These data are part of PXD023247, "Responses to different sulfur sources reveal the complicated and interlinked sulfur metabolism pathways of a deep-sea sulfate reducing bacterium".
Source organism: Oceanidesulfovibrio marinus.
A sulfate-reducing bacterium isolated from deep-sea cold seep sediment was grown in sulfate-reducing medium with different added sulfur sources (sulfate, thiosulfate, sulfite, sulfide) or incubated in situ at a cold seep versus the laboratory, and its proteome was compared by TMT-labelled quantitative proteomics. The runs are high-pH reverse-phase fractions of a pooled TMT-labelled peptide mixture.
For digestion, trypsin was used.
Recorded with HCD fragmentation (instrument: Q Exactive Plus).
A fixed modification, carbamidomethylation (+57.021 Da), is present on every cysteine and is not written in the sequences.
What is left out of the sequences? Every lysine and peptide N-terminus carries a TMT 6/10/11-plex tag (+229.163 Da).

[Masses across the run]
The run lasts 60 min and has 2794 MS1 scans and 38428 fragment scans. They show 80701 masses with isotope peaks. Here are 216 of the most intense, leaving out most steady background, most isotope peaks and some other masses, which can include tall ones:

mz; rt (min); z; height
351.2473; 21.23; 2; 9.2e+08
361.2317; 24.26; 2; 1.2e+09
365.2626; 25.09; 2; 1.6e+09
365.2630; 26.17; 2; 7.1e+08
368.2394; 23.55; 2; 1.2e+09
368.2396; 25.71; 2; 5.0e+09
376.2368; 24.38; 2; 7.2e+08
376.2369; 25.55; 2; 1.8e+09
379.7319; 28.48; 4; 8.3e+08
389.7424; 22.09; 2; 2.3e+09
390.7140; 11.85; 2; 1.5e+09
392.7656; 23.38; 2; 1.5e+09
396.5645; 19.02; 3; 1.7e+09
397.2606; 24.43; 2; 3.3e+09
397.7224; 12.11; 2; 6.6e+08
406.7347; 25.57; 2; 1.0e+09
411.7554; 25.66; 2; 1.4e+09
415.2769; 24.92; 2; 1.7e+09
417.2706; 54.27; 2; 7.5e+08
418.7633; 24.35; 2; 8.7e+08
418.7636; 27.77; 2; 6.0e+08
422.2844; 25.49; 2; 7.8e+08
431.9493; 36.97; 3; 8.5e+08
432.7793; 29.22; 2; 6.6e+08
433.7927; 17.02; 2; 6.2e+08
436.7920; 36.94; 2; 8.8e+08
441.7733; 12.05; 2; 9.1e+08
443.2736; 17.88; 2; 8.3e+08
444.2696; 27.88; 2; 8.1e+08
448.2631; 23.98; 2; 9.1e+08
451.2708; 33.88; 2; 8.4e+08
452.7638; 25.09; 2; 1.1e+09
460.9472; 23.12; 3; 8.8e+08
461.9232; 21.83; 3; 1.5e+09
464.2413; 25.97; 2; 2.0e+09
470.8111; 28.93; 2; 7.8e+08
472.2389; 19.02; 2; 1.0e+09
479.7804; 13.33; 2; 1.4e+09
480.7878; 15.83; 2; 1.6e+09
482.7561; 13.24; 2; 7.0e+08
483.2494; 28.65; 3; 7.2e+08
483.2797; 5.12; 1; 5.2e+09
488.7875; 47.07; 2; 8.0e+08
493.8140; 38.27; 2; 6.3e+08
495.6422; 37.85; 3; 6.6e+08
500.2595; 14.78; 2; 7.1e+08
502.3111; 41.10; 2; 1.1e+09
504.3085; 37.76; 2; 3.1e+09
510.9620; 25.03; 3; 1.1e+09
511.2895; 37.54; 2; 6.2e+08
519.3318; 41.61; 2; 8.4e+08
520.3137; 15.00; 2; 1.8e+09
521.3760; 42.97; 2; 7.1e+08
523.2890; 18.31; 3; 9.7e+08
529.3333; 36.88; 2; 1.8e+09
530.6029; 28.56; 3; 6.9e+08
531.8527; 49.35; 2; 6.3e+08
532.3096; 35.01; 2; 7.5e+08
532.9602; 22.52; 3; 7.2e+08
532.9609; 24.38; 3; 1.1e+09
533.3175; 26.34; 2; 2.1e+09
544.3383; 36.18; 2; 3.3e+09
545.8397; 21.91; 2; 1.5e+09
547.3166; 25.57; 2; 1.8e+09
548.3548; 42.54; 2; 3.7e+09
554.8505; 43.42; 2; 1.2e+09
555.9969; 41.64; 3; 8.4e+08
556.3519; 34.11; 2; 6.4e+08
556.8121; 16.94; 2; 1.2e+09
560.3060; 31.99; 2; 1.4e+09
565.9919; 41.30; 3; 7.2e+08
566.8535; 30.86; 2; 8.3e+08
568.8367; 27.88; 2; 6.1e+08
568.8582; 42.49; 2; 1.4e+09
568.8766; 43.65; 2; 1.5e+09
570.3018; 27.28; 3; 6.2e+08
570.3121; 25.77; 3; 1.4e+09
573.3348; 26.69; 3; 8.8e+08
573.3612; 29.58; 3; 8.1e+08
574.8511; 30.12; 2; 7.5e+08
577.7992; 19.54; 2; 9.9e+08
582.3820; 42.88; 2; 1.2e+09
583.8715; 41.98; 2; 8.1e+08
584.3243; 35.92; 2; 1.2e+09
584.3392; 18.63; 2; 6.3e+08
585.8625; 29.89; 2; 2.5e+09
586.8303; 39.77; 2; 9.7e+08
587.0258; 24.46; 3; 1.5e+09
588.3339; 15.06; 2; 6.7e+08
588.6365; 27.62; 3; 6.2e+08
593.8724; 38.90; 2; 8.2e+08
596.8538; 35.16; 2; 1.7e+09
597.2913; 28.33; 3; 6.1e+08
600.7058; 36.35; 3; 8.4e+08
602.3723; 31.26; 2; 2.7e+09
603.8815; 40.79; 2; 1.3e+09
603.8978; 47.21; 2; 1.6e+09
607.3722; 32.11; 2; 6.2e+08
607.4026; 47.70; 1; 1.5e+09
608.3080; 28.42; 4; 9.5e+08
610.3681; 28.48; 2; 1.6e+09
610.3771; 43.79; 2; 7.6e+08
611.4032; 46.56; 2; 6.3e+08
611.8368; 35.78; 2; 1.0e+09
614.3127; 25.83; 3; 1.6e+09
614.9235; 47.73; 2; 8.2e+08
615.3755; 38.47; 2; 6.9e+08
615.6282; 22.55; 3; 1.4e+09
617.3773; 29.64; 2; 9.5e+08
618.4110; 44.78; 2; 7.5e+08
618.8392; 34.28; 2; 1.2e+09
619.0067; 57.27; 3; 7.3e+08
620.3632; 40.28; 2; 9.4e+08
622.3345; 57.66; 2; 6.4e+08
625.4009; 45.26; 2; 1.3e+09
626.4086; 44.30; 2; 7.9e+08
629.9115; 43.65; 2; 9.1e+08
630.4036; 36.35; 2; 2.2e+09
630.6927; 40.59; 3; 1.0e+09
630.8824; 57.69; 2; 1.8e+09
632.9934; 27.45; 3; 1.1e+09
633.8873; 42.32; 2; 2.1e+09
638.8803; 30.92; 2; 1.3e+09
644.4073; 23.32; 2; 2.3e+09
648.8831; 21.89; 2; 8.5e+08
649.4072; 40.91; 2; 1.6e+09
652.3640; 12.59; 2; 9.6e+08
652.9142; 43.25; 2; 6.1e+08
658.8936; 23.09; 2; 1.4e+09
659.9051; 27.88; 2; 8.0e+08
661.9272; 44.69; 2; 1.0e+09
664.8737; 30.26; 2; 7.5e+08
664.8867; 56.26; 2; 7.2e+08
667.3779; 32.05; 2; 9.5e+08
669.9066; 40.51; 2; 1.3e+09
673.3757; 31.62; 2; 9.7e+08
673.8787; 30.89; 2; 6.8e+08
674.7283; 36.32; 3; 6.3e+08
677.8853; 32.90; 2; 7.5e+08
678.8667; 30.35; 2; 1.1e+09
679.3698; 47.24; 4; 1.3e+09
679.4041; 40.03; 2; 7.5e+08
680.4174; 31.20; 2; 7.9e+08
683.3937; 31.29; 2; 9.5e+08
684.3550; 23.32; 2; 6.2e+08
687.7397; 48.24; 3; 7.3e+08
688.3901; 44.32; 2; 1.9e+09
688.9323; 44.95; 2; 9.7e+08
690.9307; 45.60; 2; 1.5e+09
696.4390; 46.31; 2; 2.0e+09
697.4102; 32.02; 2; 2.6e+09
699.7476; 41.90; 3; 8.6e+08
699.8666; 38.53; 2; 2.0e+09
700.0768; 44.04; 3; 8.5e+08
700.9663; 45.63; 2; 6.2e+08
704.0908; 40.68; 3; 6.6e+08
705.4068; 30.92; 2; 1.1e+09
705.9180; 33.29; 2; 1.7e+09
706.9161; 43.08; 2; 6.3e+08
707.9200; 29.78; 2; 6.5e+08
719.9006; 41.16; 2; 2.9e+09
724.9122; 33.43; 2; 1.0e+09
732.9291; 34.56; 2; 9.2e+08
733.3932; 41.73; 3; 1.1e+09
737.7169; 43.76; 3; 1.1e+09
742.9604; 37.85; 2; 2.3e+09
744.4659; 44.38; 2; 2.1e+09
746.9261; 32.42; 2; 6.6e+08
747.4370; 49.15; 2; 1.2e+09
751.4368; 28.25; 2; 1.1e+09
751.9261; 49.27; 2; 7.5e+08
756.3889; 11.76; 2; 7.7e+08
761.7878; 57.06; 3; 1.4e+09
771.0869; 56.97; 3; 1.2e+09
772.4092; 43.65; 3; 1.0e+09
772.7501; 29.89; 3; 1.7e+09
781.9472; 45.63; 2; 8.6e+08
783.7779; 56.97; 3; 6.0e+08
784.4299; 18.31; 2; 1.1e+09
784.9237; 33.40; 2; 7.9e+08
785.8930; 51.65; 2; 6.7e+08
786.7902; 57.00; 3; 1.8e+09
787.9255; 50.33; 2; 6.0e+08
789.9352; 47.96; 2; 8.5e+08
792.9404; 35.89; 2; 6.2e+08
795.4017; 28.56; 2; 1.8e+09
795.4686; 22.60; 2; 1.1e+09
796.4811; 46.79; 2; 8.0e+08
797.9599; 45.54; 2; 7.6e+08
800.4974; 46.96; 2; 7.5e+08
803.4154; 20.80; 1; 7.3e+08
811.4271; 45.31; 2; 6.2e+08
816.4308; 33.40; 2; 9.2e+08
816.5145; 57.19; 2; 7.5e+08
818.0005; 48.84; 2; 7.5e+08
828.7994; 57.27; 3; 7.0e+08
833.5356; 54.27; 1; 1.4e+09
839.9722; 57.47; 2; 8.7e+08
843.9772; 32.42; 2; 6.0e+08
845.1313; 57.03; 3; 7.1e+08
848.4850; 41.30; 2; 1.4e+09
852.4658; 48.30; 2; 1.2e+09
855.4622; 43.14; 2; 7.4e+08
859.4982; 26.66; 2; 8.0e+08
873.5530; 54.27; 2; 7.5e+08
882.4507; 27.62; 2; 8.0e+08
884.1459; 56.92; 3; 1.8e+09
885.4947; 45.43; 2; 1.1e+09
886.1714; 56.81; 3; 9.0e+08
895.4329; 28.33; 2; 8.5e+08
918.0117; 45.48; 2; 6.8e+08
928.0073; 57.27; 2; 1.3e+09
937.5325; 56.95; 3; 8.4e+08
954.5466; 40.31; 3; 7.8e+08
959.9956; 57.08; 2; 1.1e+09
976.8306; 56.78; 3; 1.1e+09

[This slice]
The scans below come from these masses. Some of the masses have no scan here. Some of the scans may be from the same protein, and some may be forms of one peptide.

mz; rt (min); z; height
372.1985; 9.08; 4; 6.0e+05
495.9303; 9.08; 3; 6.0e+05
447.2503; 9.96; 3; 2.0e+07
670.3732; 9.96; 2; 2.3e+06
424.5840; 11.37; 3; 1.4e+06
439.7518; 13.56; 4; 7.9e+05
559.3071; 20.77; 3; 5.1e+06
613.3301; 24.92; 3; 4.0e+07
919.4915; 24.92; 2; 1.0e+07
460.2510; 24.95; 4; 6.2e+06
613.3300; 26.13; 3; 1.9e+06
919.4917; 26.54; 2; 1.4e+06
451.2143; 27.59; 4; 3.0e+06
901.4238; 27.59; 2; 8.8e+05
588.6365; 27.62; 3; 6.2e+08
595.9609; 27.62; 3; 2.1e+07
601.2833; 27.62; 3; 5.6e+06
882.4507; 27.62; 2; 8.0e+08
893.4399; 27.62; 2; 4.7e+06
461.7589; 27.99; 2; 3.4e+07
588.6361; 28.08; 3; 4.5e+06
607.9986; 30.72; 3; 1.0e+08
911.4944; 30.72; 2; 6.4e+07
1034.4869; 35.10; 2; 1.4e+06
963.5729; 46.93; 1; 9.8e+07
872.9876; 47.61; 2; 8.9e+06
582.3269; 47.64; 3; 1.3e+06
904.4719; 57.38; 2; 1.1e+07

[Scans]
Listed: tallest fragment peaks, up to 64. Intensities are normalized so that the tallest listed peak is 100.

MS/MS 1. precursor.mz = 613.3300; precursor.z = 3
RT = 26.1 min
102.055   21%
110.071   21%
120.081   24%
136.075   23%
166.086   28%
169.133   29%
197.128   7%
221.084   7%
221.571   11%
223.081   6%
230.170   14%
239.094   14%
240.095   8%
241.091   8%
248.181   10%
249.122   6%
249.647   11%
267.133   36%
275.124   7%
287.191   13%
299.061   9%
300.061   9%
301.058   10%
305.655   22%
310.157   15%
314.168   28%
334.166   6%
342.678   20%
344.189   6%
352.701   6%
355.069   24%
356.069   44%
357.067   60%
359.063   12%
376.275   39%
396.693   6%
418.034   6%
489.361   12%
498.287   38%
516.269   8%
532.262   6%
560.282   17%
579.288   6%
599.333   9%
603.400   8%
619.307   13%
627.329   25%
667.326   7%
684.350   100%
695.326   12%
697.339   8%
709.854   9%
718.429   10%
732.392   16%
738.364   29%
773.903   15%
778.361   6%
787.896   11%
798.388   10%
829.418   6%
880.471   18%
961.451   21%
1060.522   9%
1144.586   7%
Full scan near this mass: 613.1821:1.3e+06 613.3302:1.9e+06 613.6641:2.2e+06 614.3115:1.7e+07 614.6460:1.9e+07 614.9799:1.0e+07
Sequences that fit:
1. AM(ox)NGIGTTEDNLK 90%
What each peak is:
  102.06 imm. E
  230.17 tag ion
  376.28 y1
  489.36 y2
  498.29 b3-CH4SO
  603.40 y3
  619.31 b4
  718.43 y4
  732.39 b5

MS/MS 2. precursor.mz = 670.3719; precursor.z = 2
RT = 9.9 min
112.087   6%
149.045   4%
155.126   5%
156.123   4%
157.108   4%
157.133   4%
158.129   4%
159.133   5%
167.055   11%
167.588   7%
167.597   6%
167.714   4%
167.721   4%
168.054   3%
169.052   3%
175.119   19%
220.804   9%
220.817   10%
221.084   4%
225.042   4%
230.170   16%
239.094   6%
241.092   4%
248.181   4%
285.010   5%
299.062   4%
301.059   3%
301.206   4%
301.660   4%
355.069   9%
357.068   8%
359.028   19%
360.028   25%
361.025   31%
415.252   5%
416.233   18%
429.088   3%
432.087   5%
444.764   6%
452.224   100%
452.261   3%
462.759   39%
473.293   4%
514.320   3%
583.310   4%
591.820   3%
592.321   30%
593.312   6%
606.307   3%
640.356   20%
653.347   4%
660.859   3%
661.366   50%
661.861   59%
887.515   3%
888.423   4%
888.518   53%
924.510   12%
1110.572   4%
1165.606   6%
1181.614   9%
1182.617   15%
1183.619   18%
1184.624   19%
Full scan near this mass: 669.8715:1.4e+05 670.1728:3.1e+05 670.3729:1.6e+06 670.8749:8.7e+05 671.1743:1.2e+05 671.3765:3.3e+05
Sequences that fit:
1. ADKDGYGR 70%
What each peak is:
  112.09 imm. R-NH3
  157.11 y1-H2O
  175.12 y1
  230.17 tag ion
  301.21 b1
  416.23 b2
  444.76 b4(2+)
  452.22 y4
  462.76 y6(2+)
  473.29 internal DK
  583.31 b7(2+)
  661.37 precursor-H2O(2+)
  661.86 precursor-NH3(2+)
  888.52 b4
  924.51 y6

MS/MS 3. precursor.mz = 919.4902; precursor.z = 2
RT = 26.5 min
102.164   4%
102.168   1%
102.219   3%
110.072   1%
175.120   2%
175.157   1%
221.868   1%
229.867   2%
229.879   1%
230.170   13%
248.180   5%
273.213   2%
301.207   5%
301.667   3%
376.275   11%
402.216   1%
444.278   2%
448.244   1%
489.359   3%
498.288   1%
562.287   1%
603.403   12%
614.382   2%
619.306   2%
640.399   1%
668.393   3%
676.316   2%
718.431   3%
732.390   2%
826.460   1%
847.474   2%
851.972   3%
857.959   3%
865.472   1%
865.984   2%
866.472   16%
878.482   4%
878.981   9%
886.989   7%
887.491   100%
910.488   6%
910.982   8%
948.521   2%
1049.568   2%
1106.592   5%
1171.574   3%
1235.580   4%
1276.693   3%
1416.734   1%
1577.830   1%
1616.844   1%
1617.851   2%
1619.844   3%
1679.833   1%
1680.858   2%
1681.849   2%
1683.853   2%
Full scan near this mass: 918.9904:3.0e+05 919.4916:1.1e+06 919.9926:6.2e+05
Same neutral mass as scan 1, at another charge and at about the same time. Shared peaks include scan 1's b4, b5, y1, y2, y3 and y4.
Sequences that fit:
1. AM(ox)NGIGTTEDNLK 99%
What each peak is:
  230.17 tag ion
  273.21 a1
  301.21 b1
  376.28 y1
  448.24 b2
  489.36 y2
  498.29 b3-CH4SO
  562.29 b3
  603.40 y3
  619.31 b4
  668.39 b5-CH4SO
  718.43 y4
  732.39 b5
  826.46 b7-CH4SO
  847.47 y5
  887.49 precursor-CH4SO(2+)
  910.49 precursor-H2O(2+)
  910.98 precursor-NH3(2+)
  948.52 y6
  1049.57 y7
  1106.59 y8
  1171.57 b10-CH4SO
  1235.58 b10
  1276.69 y10

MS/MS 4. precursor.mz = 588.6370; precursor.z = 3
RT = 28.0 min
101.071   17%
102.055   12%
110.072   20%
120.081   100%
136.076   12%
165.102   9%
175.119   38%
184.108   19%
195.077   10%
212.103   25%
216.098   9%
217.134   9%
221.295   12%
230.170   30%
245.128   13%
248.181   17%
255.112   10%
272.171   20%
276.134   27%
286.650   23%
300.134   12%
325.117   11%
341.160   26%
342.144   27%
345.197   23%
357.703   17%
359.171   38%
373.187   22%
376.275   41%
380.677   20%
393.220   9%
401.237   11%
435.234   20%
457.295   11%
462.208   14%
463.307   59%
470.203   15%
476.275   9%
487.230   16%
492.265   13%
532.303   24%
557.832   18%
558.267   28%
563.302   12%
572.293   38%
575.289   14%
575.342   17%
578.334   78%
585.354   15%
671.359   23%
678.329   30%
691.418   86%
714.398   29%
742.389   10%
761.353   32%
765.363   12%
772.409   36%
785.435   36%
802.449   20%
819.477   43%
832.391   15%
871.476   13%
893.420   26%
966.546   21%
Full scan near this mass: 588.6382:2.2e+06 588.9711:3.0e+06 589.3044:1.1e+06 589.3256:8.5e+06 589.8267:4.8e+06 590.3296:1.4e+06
Sequences that fit:
1. NLQEAFAGESQANR 99%
What each peak is:
  101.07 imm. Q
  102.06 imm. E
  120.08 imm. F
  175.12 y1
  230.17 tag ion
  276.13 internal FAG
  457.30 b2
  558.27 y5-NH3
  575.29 y5
  585.35 b3
  714.40 b4
  761.35 y7
  785.44 b5
  832.39 y8

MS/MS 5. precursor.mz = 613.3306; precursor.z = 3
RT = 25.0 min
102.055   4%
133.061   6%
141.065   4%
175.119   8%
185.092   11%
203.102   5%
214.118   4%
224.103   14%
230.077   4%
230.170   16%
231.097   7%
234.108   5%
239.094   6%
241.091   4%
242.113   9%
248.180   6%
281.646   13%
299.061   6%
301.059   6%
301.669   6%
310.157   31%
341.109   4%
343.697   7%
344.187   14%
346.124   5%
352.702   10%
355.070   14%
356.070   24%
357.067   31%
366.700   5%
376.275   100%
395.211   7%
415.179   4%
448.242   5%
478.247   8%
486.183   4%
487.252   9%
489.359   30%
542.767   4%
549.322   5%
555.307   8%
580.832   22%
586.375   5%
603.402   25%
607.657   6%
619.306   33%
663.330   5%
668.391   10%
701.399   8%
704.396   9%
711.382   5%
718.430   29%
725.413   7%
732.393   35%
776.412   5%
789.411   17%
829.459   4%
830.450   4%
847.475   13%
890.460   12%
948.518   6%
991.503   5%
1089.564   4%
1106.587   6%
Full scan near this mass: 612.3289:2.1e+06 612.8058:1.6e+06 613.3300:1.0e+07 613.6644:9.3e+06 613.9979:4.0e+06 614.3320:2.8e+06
Same precursor as scan 1. Recurring here: that scan's b4, b5, y1, y2, y3 and y4.
Sequences that fit:
1. AM(ox)NGIGTTEDNLK 99%
What each peak is:
  102.06 imm. E
  185.09 internal TT-H2O
  203.10 internal TT
  230.08 internal DN
  230.17 tag ion
  231.10 internal TE
  346.12 internal TED
  376.28 y1
  448.24 b2
  489.36 y2
  555.31 b4-CH4SO
  586.38 y3-NH3
  603.40 y3
  607.66 precursor-NH3(3+)
  619.31 b4
  668.39 b5-CH4SO
  701.40 y4-NH3
  704.40 a5
  718.43 y4
  725.41 b6-CH4SO
  732.39 b5
  789.41 b6
  829.46 y5-H2O
  830.45 y5-NH3
  847.48 y5
  890.46 b7
  948.52 y6
  991.50 b8
  1089.56 y8-NH3
  1106.59 y8

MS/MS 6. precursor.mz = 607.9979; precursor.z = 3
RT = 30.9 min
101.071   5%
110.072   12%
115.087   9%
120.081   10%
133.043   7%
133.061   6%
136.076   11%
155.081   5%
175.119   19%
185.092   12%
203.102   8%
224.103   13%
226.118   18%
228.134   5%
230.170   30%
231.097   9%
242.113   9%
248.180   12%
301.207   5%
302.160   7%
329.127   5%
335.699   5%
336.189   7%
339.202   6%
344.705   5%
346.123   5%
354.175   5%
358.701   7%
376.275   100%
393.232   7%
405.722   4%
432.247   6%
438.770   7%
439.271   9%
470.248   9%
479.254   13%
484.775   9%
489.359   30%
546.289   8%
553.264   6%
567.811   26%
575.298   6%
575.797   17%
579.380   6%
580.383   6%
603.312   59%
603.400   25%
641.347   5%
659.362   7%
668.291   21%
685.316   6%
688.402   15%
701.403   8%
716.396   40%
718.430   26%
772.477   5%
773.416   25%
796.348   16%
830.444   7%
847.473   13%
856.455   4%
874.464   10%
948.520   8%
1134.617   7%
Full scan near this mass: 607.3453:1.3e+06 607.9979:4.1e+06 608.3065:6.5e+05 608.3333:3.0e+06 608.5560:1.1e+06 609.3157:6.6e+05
Against scan 3, this peptide measures about 15.99 Da lighter. Recurring here: that scan's b1, y1, y2, y3, y4, y5 and y6. Shifted by that mass: that scan's b2 to 432.25, b3 to 546.29, b4 to 603.31, b5 to 716.40.
Sequences that fit:
1. AMNGIGTTEDNLK 99%
What each peak is:
  185.09 internal TT-H2O
  203.10 internal TT
  228.13 internal NL
  230.17 tag ion
  231.10 internal TE
  301.21 b1
  346.12 internal TED
  376.28 y1
  432.25 b2
  489.36 y2
  546.29 b3
  603.31 b4
  603.40 y3
  688.40 a5
  701.40 y4-NH3
  716.40 b5
  718.43 y4
  773.42 b6
  830.44 y5-NH3
  847.47 y5
  856.46 b7-H2O
  874.46 b7
  948.52 y6

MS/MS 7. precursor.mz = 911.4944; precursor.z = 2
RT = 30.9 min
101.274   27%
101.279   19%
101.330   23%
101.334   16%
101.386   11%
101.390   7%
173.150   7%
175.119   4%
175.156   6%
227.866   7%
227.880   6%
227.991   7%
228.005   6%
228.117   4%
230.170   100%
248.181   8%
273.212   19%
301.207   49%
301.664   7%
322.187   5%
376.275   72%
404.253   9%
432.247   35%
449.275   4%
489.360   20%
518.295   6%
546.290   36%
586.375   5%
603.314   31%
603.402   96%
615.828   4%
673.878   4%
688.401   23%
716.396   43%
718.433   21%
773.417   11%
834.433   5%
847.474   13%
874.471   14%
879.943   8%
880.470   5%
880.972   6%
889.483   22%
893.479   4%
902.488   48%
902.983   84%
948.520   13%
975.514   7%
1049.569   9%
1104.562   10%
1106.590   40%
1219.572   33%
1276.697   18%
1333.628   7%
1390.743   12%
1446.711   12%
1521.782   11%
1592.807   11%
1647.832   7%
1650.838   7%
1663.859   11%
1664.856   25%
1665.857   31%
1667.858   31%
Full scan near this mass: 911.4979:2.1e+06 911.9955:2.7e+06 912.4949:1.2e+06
The same neutral mass as scan 6, in a different charge state and at about the same time. Recurring here: scan 6's b6, b7, y1, y2, y3, y4, y5 and y6.
Sequences that fit:
1. AMNGIGTTEDNLK 99%
What each peak is:
  230.17 tag ion
  273.21 a1
  301.21 b1
  376.28 y1
  404.25 a2
  432.25 b2
  489.36 y2
  518.30 a3
  546.29 b3
  586.38 y3-NH3
  603.31 b4
  603.40 y3
  688.40 a5
  716.40 b5
  718.43 y4
  773.42 b6
  847.47 y5
  874.47 b7
  902.49 precursor-H2O(2+)
  902.98 precursor-NH3(2+)
  948.52 y6
  975.51 b8
  1049.57 y7
  1104.56 b9
  1106.59 y8
  1219.57 b10
  1276.70 y10
  1333.63 b11
  1390.74 y11
  1446.71 b12
  1521.78 y12

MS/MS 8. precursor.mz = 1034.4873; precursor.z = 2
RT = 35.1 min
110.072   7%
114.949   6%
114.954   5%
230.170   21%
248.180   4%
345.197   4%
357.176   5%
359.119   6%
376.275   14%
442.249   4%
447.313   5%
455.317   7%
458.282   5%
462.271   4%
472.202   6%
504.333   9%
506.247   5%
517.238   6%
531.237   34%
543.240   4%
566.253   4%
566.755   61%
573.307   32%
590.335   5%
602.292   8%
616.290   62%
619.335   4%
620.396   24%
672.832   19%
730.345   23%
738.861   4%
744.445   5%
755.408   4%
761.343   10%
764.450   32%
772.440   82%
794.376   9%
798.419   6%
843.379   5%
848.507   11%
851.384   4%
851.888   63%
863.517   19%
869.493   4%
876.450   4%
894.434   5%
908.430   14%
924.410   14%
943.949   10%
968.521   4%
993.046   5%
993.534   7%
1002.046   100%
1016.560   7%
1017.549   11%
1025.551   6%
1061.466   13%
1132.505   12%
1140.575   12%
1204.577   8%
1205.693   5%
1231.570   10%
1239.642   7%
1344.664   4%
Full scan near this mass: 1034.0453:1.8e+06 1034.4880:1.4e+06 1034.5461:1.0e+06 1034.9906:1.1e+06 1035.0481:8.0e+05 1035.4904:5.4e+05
Sequences that fit:
1. ANCGEYHAVIDQDLAY 99%
What each peak is:
  110.07 imm. H
  230.17 tag ion
  357.18 internal IDQ
  359.12 internal DQD
  472.20 internal IDQD
  566.76 b8(2+)
  616.29 b9(2+)
  672.83 b10(2+)
  730.35 b11(2+)
  761.34 b5
  794.38 b12(2+)
  843.38 b13-NH3(2+)
  851.89 b13(2+)
  908.43 b14(2+)
  924.41 b6
  943.95 b15(2+)
  1061.47 b7
  1132.51 b8
  1231.57 b9
  1344.66 b10

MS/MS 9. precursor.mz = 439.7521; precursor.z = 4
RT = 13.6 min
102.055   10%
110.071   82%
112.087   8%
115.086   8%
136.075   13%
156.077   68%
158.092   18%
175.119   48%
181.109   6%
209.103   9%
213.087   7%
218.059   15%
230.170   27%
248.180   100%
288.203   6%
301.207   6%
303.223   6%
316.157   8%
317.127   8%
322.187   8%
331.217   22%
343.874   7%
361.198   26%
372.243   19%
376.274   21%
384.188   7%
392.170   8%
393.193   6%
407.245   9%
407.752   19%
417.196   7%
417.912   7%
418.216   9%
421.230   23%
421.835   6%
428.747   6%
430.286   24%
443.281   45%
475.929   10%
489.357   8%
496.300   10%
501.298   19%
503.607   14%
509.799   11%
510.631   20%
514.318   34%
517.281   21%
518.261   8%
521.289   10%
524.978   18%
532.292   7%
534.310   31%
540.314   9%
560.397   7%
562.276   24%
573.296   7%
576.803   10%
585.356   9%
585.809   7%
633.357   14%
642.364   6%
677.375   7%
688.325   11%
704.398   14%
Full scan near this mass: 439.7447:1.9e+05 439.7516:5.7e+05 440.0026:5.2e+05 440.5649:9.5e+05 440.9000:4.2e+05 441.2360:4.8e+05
Sequences that fit:
1. AAAAAETVHAHAHLR at M+1 90%
What each peak is:
  102.06 imm. E
  110.07 imm. H
  112.09 imm. R-NH3
  158.09 y1-NH3
  175.12 y1
  230.17 tag ion
  288.20 y2
  301.21 b1
  322.19 internal AHL
  372.24 b2
  417.20 internal HAHA
  421.23 y7(2+)
  443.28 b3
  496.30 y4
  514.32 b4
  517.28 b9-H2O(2+)
  521.29 y9(2+)
  576.80 y10-H2O(2+)
  585.36 b5
  585.81 y10(2+)
  633.36 y5
  704.40 y6

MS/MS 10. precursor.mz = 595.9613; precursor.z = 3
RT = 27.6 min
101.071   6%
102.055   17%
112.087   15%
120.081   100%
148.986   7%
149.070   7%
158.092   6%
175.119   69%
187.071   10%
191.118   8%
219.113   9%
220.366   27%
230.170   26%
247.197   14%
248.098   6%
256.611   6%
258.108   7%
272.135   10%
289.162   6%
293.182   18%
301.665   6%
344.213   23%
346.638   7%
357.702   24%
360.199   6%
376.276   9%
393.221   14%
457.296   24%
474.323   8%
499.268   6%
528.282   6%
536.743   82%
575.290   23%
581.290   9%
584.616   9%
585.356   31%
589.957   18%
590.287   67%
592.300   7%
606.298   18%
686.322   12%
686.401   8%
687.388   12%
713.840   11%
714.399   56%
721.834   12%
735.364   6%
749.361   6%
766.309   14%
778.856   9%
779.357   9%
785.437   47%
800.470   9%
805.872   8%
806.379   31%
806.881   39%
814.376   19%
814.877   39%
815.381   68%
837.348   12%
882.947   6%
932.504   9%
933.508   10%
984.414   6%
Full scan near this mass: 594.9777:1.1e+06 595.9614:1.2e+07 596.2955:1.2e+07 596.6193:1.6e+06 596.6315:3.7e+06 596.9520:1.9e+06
Against scan 4, the neutral mass is about 21.97 Da heavier. Shared peaks include scan 4's b2, b3, b4, b5, y1 and y5.
Sequences that fit:
1. NLQEAFAGESQANR + a sodium ion in place of a proton (+21.982 Da) (site open) 90%
What each peak is:
  101.07 imm. Q
  102.06 imm. E
  112.09 imm. R-NH3
  120.08 imm. F
  158.09 y1-NH3
  175.12 y1
  191.12 internal AF-CO
  219.11 internal AF
  230.17 tag ion
  258.11 internal QE
  272.14 y2-NH3
  289.16 y2
  344.21 b1
  360.20 y3
  457.30 b2
  536.74 y10(2+)
  575.29 y5
  585.36 b3
  589.96 precursor-H2O(3+)
  590.29 precursor-NH3(3+)
  686.40 a4
  714.40 b4
  721.83 y13(2+)
  766.31 y7-NH3
  785.44 b5
  837.35 y8-NH3
  932.50 b6
  933.51 b6 13C
  984.41 y9-NH3

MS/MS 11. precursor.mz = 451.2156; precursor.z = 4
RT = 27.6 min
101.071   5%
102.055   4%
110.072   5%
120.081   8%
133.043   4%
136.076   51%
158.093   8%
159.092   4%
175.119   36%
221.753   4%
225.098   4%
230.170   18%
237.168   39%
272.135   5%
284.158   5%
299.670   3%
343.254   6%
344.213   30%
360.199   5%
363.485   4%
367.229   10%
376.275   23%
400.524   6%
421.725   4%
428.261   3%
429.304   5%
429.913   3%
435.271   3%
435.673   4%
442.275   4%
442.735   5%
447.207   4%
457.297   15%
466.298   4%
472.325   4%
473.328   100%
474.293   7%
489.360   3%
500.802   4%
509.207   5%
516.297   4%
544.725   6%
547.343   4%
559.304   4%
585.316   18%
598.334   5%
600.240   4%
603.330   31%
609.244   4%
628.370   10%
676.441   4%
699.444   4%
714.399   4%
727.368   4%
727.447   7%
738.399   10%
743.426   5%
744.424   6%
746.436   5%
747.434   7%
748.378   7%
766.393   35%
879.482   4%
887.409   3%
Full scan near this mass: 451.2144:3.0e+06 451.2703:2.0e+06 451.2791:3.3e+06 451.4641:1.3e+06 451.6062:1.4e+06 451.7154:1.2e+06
Against scan 4, this peptide measures about 37.94 Da heavier. Recurring here: that scan's b2, b4 and y1.
Sequences that fit:
1. NLQEAFAGESQANR, carrying a calcium ion in place of two protons (+37.947 Da) at an undetermined site 90%
What each peak is:
  101.07 imm. Q
  102.06 imm. E
  120.08 imm. F
  158.09 y1-NH3
  175.12 y1
  230.17 tag ion
  272.14 y2-NH3
  344.21 b1
  360.20 y3
  429.30 a2
  435.67 y8(2+)
  457.30 b2
  509.21 y9(2+)
  544.73 y10(2+)
  600.24 y11-H2O(2+)
  609.24 y11(2+)
  714.40 b4

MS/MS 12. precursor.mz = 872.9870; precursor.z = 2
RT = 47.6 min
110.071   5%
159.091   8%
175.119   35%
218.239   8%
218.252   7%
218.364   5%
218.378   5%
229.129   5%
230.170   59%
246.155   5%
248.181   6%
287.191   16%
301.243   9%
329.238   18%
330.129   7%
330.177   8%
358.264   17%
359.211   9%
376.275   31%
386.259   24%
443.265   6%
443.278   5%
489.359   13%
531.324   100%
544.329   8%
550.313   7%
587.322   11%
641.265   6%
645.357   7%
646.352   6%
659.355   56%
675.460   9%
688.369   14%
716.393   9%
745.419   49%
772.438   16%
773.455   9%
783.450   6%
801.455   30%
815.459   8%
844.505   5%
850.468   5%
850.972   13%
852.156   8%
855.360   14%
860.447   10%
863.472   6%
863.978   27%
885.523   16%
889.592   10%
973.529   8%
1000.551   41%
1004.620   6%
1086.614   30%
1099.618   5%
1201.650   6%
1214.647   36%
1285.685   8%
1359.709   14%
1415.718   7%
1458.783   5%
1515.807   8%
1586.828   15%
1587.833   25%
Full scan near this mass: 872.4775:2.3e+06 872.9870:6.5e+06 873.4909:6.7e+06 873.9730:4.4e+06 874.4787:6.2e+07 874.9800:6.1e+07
Sequences that fit:
1. GVGTDLIDVDALTAR 99%
What each peak is:
  175.12 y1
  229.13 y2-NH3
  230.17 tag ion
  246.16 y2
  287.19 b1
  330.13 internal DVD
  330.18 y3-NH3
  358.26 a2
  386.26 b2
  443.27 y4-NH3
  443.28 b3
  531.32 y5
  544.33 b4
  646.35 y6
  659.36 b5
  745.42 y7
  772.44 b6
  860.45 y8
  863.98 precursor-H2O(2+)
  885.52 b7
  973.53 y9
  1000.55 b8
  1086.61 y10
  1099.62 b9
  1201.65 y11
  1214.65 b10
  1285.69 b11
  1359.71 y13
  1458.78 y14

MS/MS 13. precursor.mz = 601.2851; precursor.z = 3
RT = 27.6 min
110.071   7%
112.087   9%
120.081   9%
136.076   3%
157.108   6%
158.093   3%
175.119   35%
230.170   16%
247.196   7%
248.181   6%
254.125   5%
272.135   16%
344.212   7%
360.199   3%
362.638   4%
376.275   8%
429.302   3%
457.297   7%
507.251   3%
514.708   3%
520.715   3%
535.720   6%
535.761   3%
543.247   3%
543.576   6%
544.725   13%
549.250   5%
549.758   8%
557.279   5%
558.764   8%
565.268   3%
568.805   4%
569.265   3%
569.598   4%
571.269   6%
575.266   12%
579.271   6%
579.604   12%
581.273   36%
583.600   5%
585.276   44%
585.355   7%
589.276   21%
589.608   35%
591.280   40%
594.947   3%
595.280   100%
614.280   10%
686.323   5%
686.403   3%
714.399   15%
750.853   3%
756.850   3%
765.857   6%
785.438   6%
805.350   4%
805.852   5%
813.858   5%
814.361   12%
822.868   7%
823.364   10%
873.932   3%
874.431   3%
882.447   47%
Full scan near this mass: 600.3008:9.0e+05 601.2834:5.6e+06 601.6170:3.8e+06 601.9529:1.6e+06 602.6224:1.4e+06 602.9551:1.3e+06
Same neutral mass as scan 11, in a different charge state and at about the same time. Shared peaks include scan 11's b1, b2, b4, y1, y3 and y10(2+).
Sequences that fit:
1. NLQEAFAGESQANR plus a calcium ion in place of two protons (+37.947 Da), site not determined 90%
What each peak is:
  112.09 imm. R-NH3
  120.08 imm. F
  157.11 y1-H2O
  158.09 y1-NH3
  175.12 y1
  230.17 tag ion
  272.14 y2-NH3
  344.21 b1
  360.20 y3
  362.64 y6-H2O(2+)
  429.30 a2
  457.30 b2
  535.72 y10-H2O(2+)
  544.73 y10(2+)
  557.28 y5-H2O
  585.36 b3
  595.28 precursor-H2O(3+)
  686.40 a4
  714.40 b4
  785.44 b5

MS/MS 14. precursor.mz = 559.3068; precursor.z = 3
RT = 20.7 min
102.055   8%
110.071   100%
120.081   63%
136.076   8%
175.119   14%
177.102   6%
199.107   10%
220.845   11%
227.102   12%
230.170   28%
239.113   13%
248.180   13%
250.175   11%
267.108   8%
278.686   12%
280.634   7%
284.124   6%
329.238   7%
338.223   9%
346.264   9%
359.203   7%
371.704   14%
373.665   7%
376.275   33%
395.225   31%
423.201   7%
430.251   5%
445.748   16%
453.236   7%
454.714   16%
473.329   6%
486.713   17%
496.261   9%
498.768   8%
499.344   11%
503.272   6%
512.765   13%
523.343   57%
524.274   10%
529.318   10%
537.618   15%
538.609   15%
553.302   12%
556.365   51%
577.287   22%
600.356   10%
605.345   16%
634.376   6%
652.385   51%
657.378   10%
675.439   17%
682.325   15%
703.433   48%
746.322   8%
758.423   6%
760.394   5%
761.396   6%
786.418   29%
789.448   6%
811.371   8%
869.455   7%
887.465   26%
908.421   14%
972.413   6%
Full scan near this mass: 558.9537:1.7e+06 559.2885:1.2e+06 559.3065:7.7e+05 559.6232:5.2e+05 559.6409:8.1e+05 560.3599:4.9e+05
Sequences that fit:
1. EAVAGETHEFK 99%
What each peak is:
  102.06 imm. E
  110.07 imm. H
  120.08 imm. F
  230.17 tag ion
  239.11 internal TH
  267.11 internal HE
  376.28 y1
  395.23 y4(2+)
  430.25 b2
  445.75 y5(2+)
  512.77 b8(2+)
  523.34 y2
  529.32 b3
  553.30 precursor-H2O(3+)
  577.29 b9(2+)
  600.36 b4
  634.38 y3-H2O
  652.39 y3
  657.38 b5
  758.42 a6
  786.42 b6
  789.45 y4
  869.46 b7-H2O
  887.47 b7

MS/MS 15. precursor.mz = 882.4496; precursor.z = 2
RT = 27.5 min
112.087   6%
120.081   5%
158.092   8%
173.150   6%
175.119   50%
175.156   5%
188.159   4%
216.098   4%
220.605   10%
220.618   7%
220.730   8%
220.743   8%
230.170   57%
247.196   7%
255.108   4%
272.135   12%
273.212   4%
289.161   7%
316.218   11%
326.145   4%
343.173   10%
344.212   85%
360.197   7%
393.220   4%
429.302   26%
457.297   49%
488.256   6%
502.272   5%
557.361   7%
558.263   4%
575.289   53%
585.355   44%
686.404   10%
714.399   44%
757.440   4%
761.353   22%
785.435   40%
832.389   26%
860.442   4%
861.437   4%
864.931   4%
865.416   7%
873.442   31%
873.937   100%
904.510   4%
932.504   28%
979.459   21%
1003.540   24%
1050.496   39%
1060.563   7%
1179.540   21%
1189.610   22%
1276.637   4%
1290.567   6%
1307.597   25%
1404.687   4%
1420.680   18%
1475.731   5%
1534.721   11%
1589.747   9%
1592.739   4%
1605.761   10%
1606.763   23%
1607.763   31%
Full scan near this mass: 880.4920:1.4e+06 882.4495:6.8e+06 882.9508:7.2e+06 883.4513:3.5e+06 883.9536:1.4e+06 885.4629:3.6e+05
Same neutral mass as scan 4, at another charge. The peaks in common include scan 4's b2, b3, b4, b5, y1, y5, y7 and y8.
Sequences that fit:
1. NLQEAFAGESQANR 99%
What each peak is:
  112.09 imm. R-NH3
  120.08 imm. F
  158.09 y1-NH3
  175.12 y1
  216.10 internal SQ
  230.17 tag ion
  272.14 y2-NH3
  289.16 y2
  316.22 a1
  343.17 y3-NH3
  344.21 b1
  360.20 y3
  429.30 a2
  457.30 b2
  488.26 y4
  557.36 a3
  558.26 y5-NH3
  575.29 y5
  585.36 b3
  686.40 a4
  714.40 b4
  757.44 a5
  761.35 y7
  785.44 b5
  832.39 y8
  873.44 precursor-H2O(2+)
  873.94 precursor-NH3(2+)
  904.51 a6
  932.50 b6
  979.46 y9
  1003.54 b7
  1050.50 y10
  1060.56 b8
  1179.54 y11
  1189.61 b9
  1276.64 b10
  1290.57 y12-NH3
  1307.60 y12
  1404.69 b11
  1420.68 y13
  1475.73 b12

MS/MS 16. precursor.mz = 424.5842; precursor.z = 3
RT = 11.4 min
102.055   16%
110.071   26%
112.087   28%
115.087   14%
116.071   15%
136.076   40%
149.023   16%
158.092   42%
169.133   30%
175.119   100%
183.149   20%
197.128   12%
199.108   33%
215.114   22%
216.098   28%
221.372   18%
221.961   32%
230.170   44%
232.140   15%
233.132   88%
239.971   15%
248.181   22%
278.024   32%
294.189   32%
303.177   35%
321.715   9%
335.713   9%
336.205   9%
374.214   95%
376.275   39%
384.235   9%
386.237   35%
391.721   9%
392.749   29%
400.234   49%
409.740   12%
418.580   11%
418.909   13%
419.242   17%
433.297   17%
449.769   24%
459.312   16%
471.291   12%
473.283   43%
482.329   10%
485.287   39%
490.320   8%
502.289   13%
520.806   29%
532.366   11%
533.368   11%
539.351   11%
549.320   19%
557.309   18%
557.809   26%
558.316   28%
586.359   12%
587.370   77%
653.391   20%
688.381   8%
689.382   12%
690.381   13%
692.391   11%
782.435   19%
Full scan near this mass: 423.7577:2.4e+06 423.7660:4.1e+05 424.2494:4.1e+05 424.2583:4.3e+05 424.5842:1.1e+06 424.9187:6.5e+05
Sequences that fit:
1. RLGNEVAAGR 99%
What each peak is:
  102.06 imm. E
  112.09 imm. R-NH3
  158.09 y1-NH3
  175.12 y1
  215.11 y2-NH3
  230.17 tag ion
  232.14 y2
  303.18 y3
  335.71 b4(2+)
  374.21 y4
  391.72 b5-NH3(2+)
  400.23 b5(2+)
  418.58 precursor-H2O(3+)
  418.91 precursor-NH3(3+)
  419.24 precursor-NH3(3+) 13C
  449.77 b6(2+)
  473.28 y5
  482.33 b2-NH3
  485.29 b7(2+)
  520.81 b8(2+)
  539.35 b3-NH3
  549.32 b9(2+)
  653.39 b4-NH3
  782.44 b5-NH3

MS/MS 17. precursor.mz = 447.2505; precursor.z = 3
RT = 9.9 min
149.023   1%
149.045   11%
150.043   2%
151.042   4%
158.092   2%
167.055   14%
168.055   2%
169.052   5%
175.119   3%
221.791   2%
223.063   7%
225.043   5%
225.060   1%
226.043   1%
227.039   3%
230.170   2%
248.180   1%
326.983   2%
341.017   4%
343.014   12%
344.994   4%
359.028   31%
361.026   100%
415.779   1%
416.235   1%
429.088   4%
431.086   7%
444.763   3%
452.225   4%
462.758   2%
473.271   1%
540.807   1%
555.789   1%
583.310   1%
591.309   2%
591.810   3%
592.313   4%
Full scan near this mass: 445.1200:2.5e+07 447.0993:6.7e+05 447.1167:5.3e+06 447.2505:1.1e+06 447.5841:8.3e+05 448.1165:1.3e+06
Sequences that fit:
1. ADKDGYGR 90%
What each peak is:
  158.09 y1-NH3
  175.12 y1
  230.17 tag ion
  416.24 b2
  444.76 b4(2+)
  452.23 y4
  462.76 y6(2+)
  473.27 b5(2+)
  583.31 b7(2+)

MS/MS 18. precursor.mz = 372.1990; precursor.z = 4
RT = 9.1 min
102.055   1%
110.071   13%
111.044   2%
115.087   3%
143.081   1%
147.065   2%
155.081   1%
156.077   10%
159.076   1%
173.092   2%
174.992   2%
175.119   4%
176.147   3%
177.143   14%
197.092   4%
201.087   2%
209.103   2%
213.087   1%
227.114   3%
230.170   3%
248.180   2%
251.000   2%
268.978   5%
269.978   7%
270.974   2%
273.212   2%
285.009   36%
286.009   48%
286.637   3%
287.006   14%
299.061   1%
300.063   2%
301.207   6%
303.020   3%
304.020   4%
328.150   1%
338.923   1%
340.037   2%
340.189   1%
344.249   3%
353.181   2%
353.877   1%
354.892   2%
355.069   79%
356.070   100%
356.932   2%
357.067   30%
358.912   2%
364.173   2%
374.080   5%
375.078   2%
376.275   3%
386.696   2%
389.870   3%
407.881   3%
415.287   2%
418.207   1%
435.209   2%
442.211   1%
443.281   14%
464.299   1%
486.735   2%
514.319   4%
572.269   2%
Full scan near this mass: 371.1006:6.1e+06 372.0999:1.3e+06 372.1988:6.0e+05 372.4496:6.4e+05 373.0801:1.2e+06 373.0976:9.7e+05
Sequences that fit:
1. AAAAAETVHAHAH 90%
What each peak is:
  102.06 imm. E
  110.07 imm. H
  156.08 y1
  209.10 y2-H2O
  227.11 y2
  230.17 tag ion
  273.21 a1
  286.64 y5(2+)
  301.21 b1
  344.25 a2
  364.17 y3
  386.70 y7(2+)
  415.29 a3
  435.21 y4
  442.21 y8-H2O(2+)
  443.28 b3
  486.74 y9(2+)
  514.32 b4
  572.27 y5

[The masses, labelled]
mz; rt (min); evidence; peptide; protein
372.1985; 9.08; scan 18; AAAAAETVHAHAH; Rubrerythrin family protein (A0A6P1ZDZ5)
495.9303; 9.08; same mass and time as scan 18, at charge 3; AAAAAETVHAHAH; Rubrerythrin family protein (A0A6P1ZDZ5)
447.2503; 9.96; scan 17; ADKDGYGR; Rubrerythrin family protein (A0A6P1ZDZ5)
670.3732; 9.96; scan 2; ADKDGYGR (uncertain); Rubrerythrin family protein (A0A6P1ZDZ5), if the peptide is right
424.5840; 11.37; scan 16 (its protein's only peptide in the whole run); RLGNEVAAGR; Sigma-54-dependent Fis family transcriptional regulator (A0A6P1ZKK7) (rests on one peptide)
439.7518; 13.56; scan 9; AAAAAETVHAHAHLR at M+1; Rubrerythrin family protein (A0A6P1ZDZ5)
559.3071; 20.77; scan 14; EAVAGETHEFK; Rubrerythrin family protein (A0A6P1ZDZ5)
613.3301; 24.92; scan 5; AM(ox)NGIGTTEDNLK; Rubrerythrin family protein (A0A6P1ZDZ5)
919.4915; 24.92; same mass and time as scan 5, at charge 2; AM(ox)NGIGTTEDNLK; Rubrerythrin family protein (A0A6P1ZDZ5)
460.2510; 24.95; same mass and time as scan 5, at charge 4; AM(ox)NGIGTTEDNLK; Rubrerythrin family protein (A0A6P1ZDZ5)
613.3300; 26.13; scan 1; AM(ox)NGIGTTEDNLK; Rubrerythrin family protein (A0A6P1ZDZ5)
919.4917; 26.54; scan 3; AM(ox)NGIGTTEDNLK; Rubrerythrin family protein (A0A6P1ZDZ5)
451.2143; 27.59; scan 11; NLQEAFAGESQANR with a calcium ion in place of two protons (+37.947 Da) (unlocalised); Rubrerythrin family protein (A0A6P1ZDZ5)
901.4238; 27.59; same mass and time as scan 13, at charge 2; NLQEAFAGESQANR + a calcium ion in place of two protons (+37.947 Da) (site open); Rubrerythrin family protein (A0A6P1ZDZ5)
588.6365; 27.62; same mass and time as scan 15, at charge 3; NLQEAFAGESQANR; Rubrerythrin family protein (A0A6P1ZDZ5)
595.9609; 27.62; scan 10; NLQEAFAGESQANR, carrying a sodium ion in place of a proton (+21.982 Da) at an undetermined site; Rubrerythrin family protein (A0A6P1ZDZ5)
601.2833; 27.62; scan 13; NLQEAFAGESQANR, carrying a calcium ion in place of two protons (+37.947 Da) at an undetermined site; Rubrerythrin family protein (A0A6P1ZDZ5)
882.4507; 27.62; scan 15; NLQEAFAGESQANR; Rubrerythrin family protein (A0A6P1ZDZ5)
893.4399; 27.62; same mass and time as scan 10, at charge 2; NLQEAFAGESQANR plus a sodium ion in place of a proton (+21.982 Da), site not determined; Rubrerythrin family protein (A0A6P1ZDZ5)
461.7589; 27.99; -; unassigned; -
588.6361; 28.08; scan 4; NLQEAFAGESQANR; Rubrerythrin family protein (A0A6P1ZDZ5)
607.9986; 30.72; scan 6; AMNGIGTTEDNLK; Rubrerythrin family protein (A0A6P1ZDZ5)
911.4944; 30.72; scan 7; AMNGIGTTEDNLK; Rubrerythrin family protein (A0A6P1ZDZ5)
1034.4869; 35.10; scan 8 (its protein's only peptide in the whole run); ANCGEYHAVIDQDLAY; Uncharacterized protein (A0A6P1ZJE1) (rests on one peptide)
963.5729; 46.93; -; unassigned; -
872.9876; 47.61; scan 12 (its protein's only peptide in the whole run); GVGTDLIDVDALTAR; Hydroxyacid dehydrogenase (A0ABX6NIK8) (rests on one peptide)
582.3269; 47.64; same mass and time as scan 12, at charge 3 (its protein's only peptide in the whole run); GVGTDLIDVDALTAR; Hydroxyacid dehydrogenase (A0ABX6NIK8) (rests on one peptide)
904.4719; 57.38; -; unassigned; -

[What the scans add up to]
- Scans 1, 3, 4, 5, 6, 7, 9, 10, 11, 13, 14, 15, 17 and 18: 6 peptides of Rubrerythrin family protein (DQK91_17010, A0A6P1ZDZ5). These scans cover residues 7-20, 29-36 and 43-81 of its 164 residues. Scan 2 may belong here too.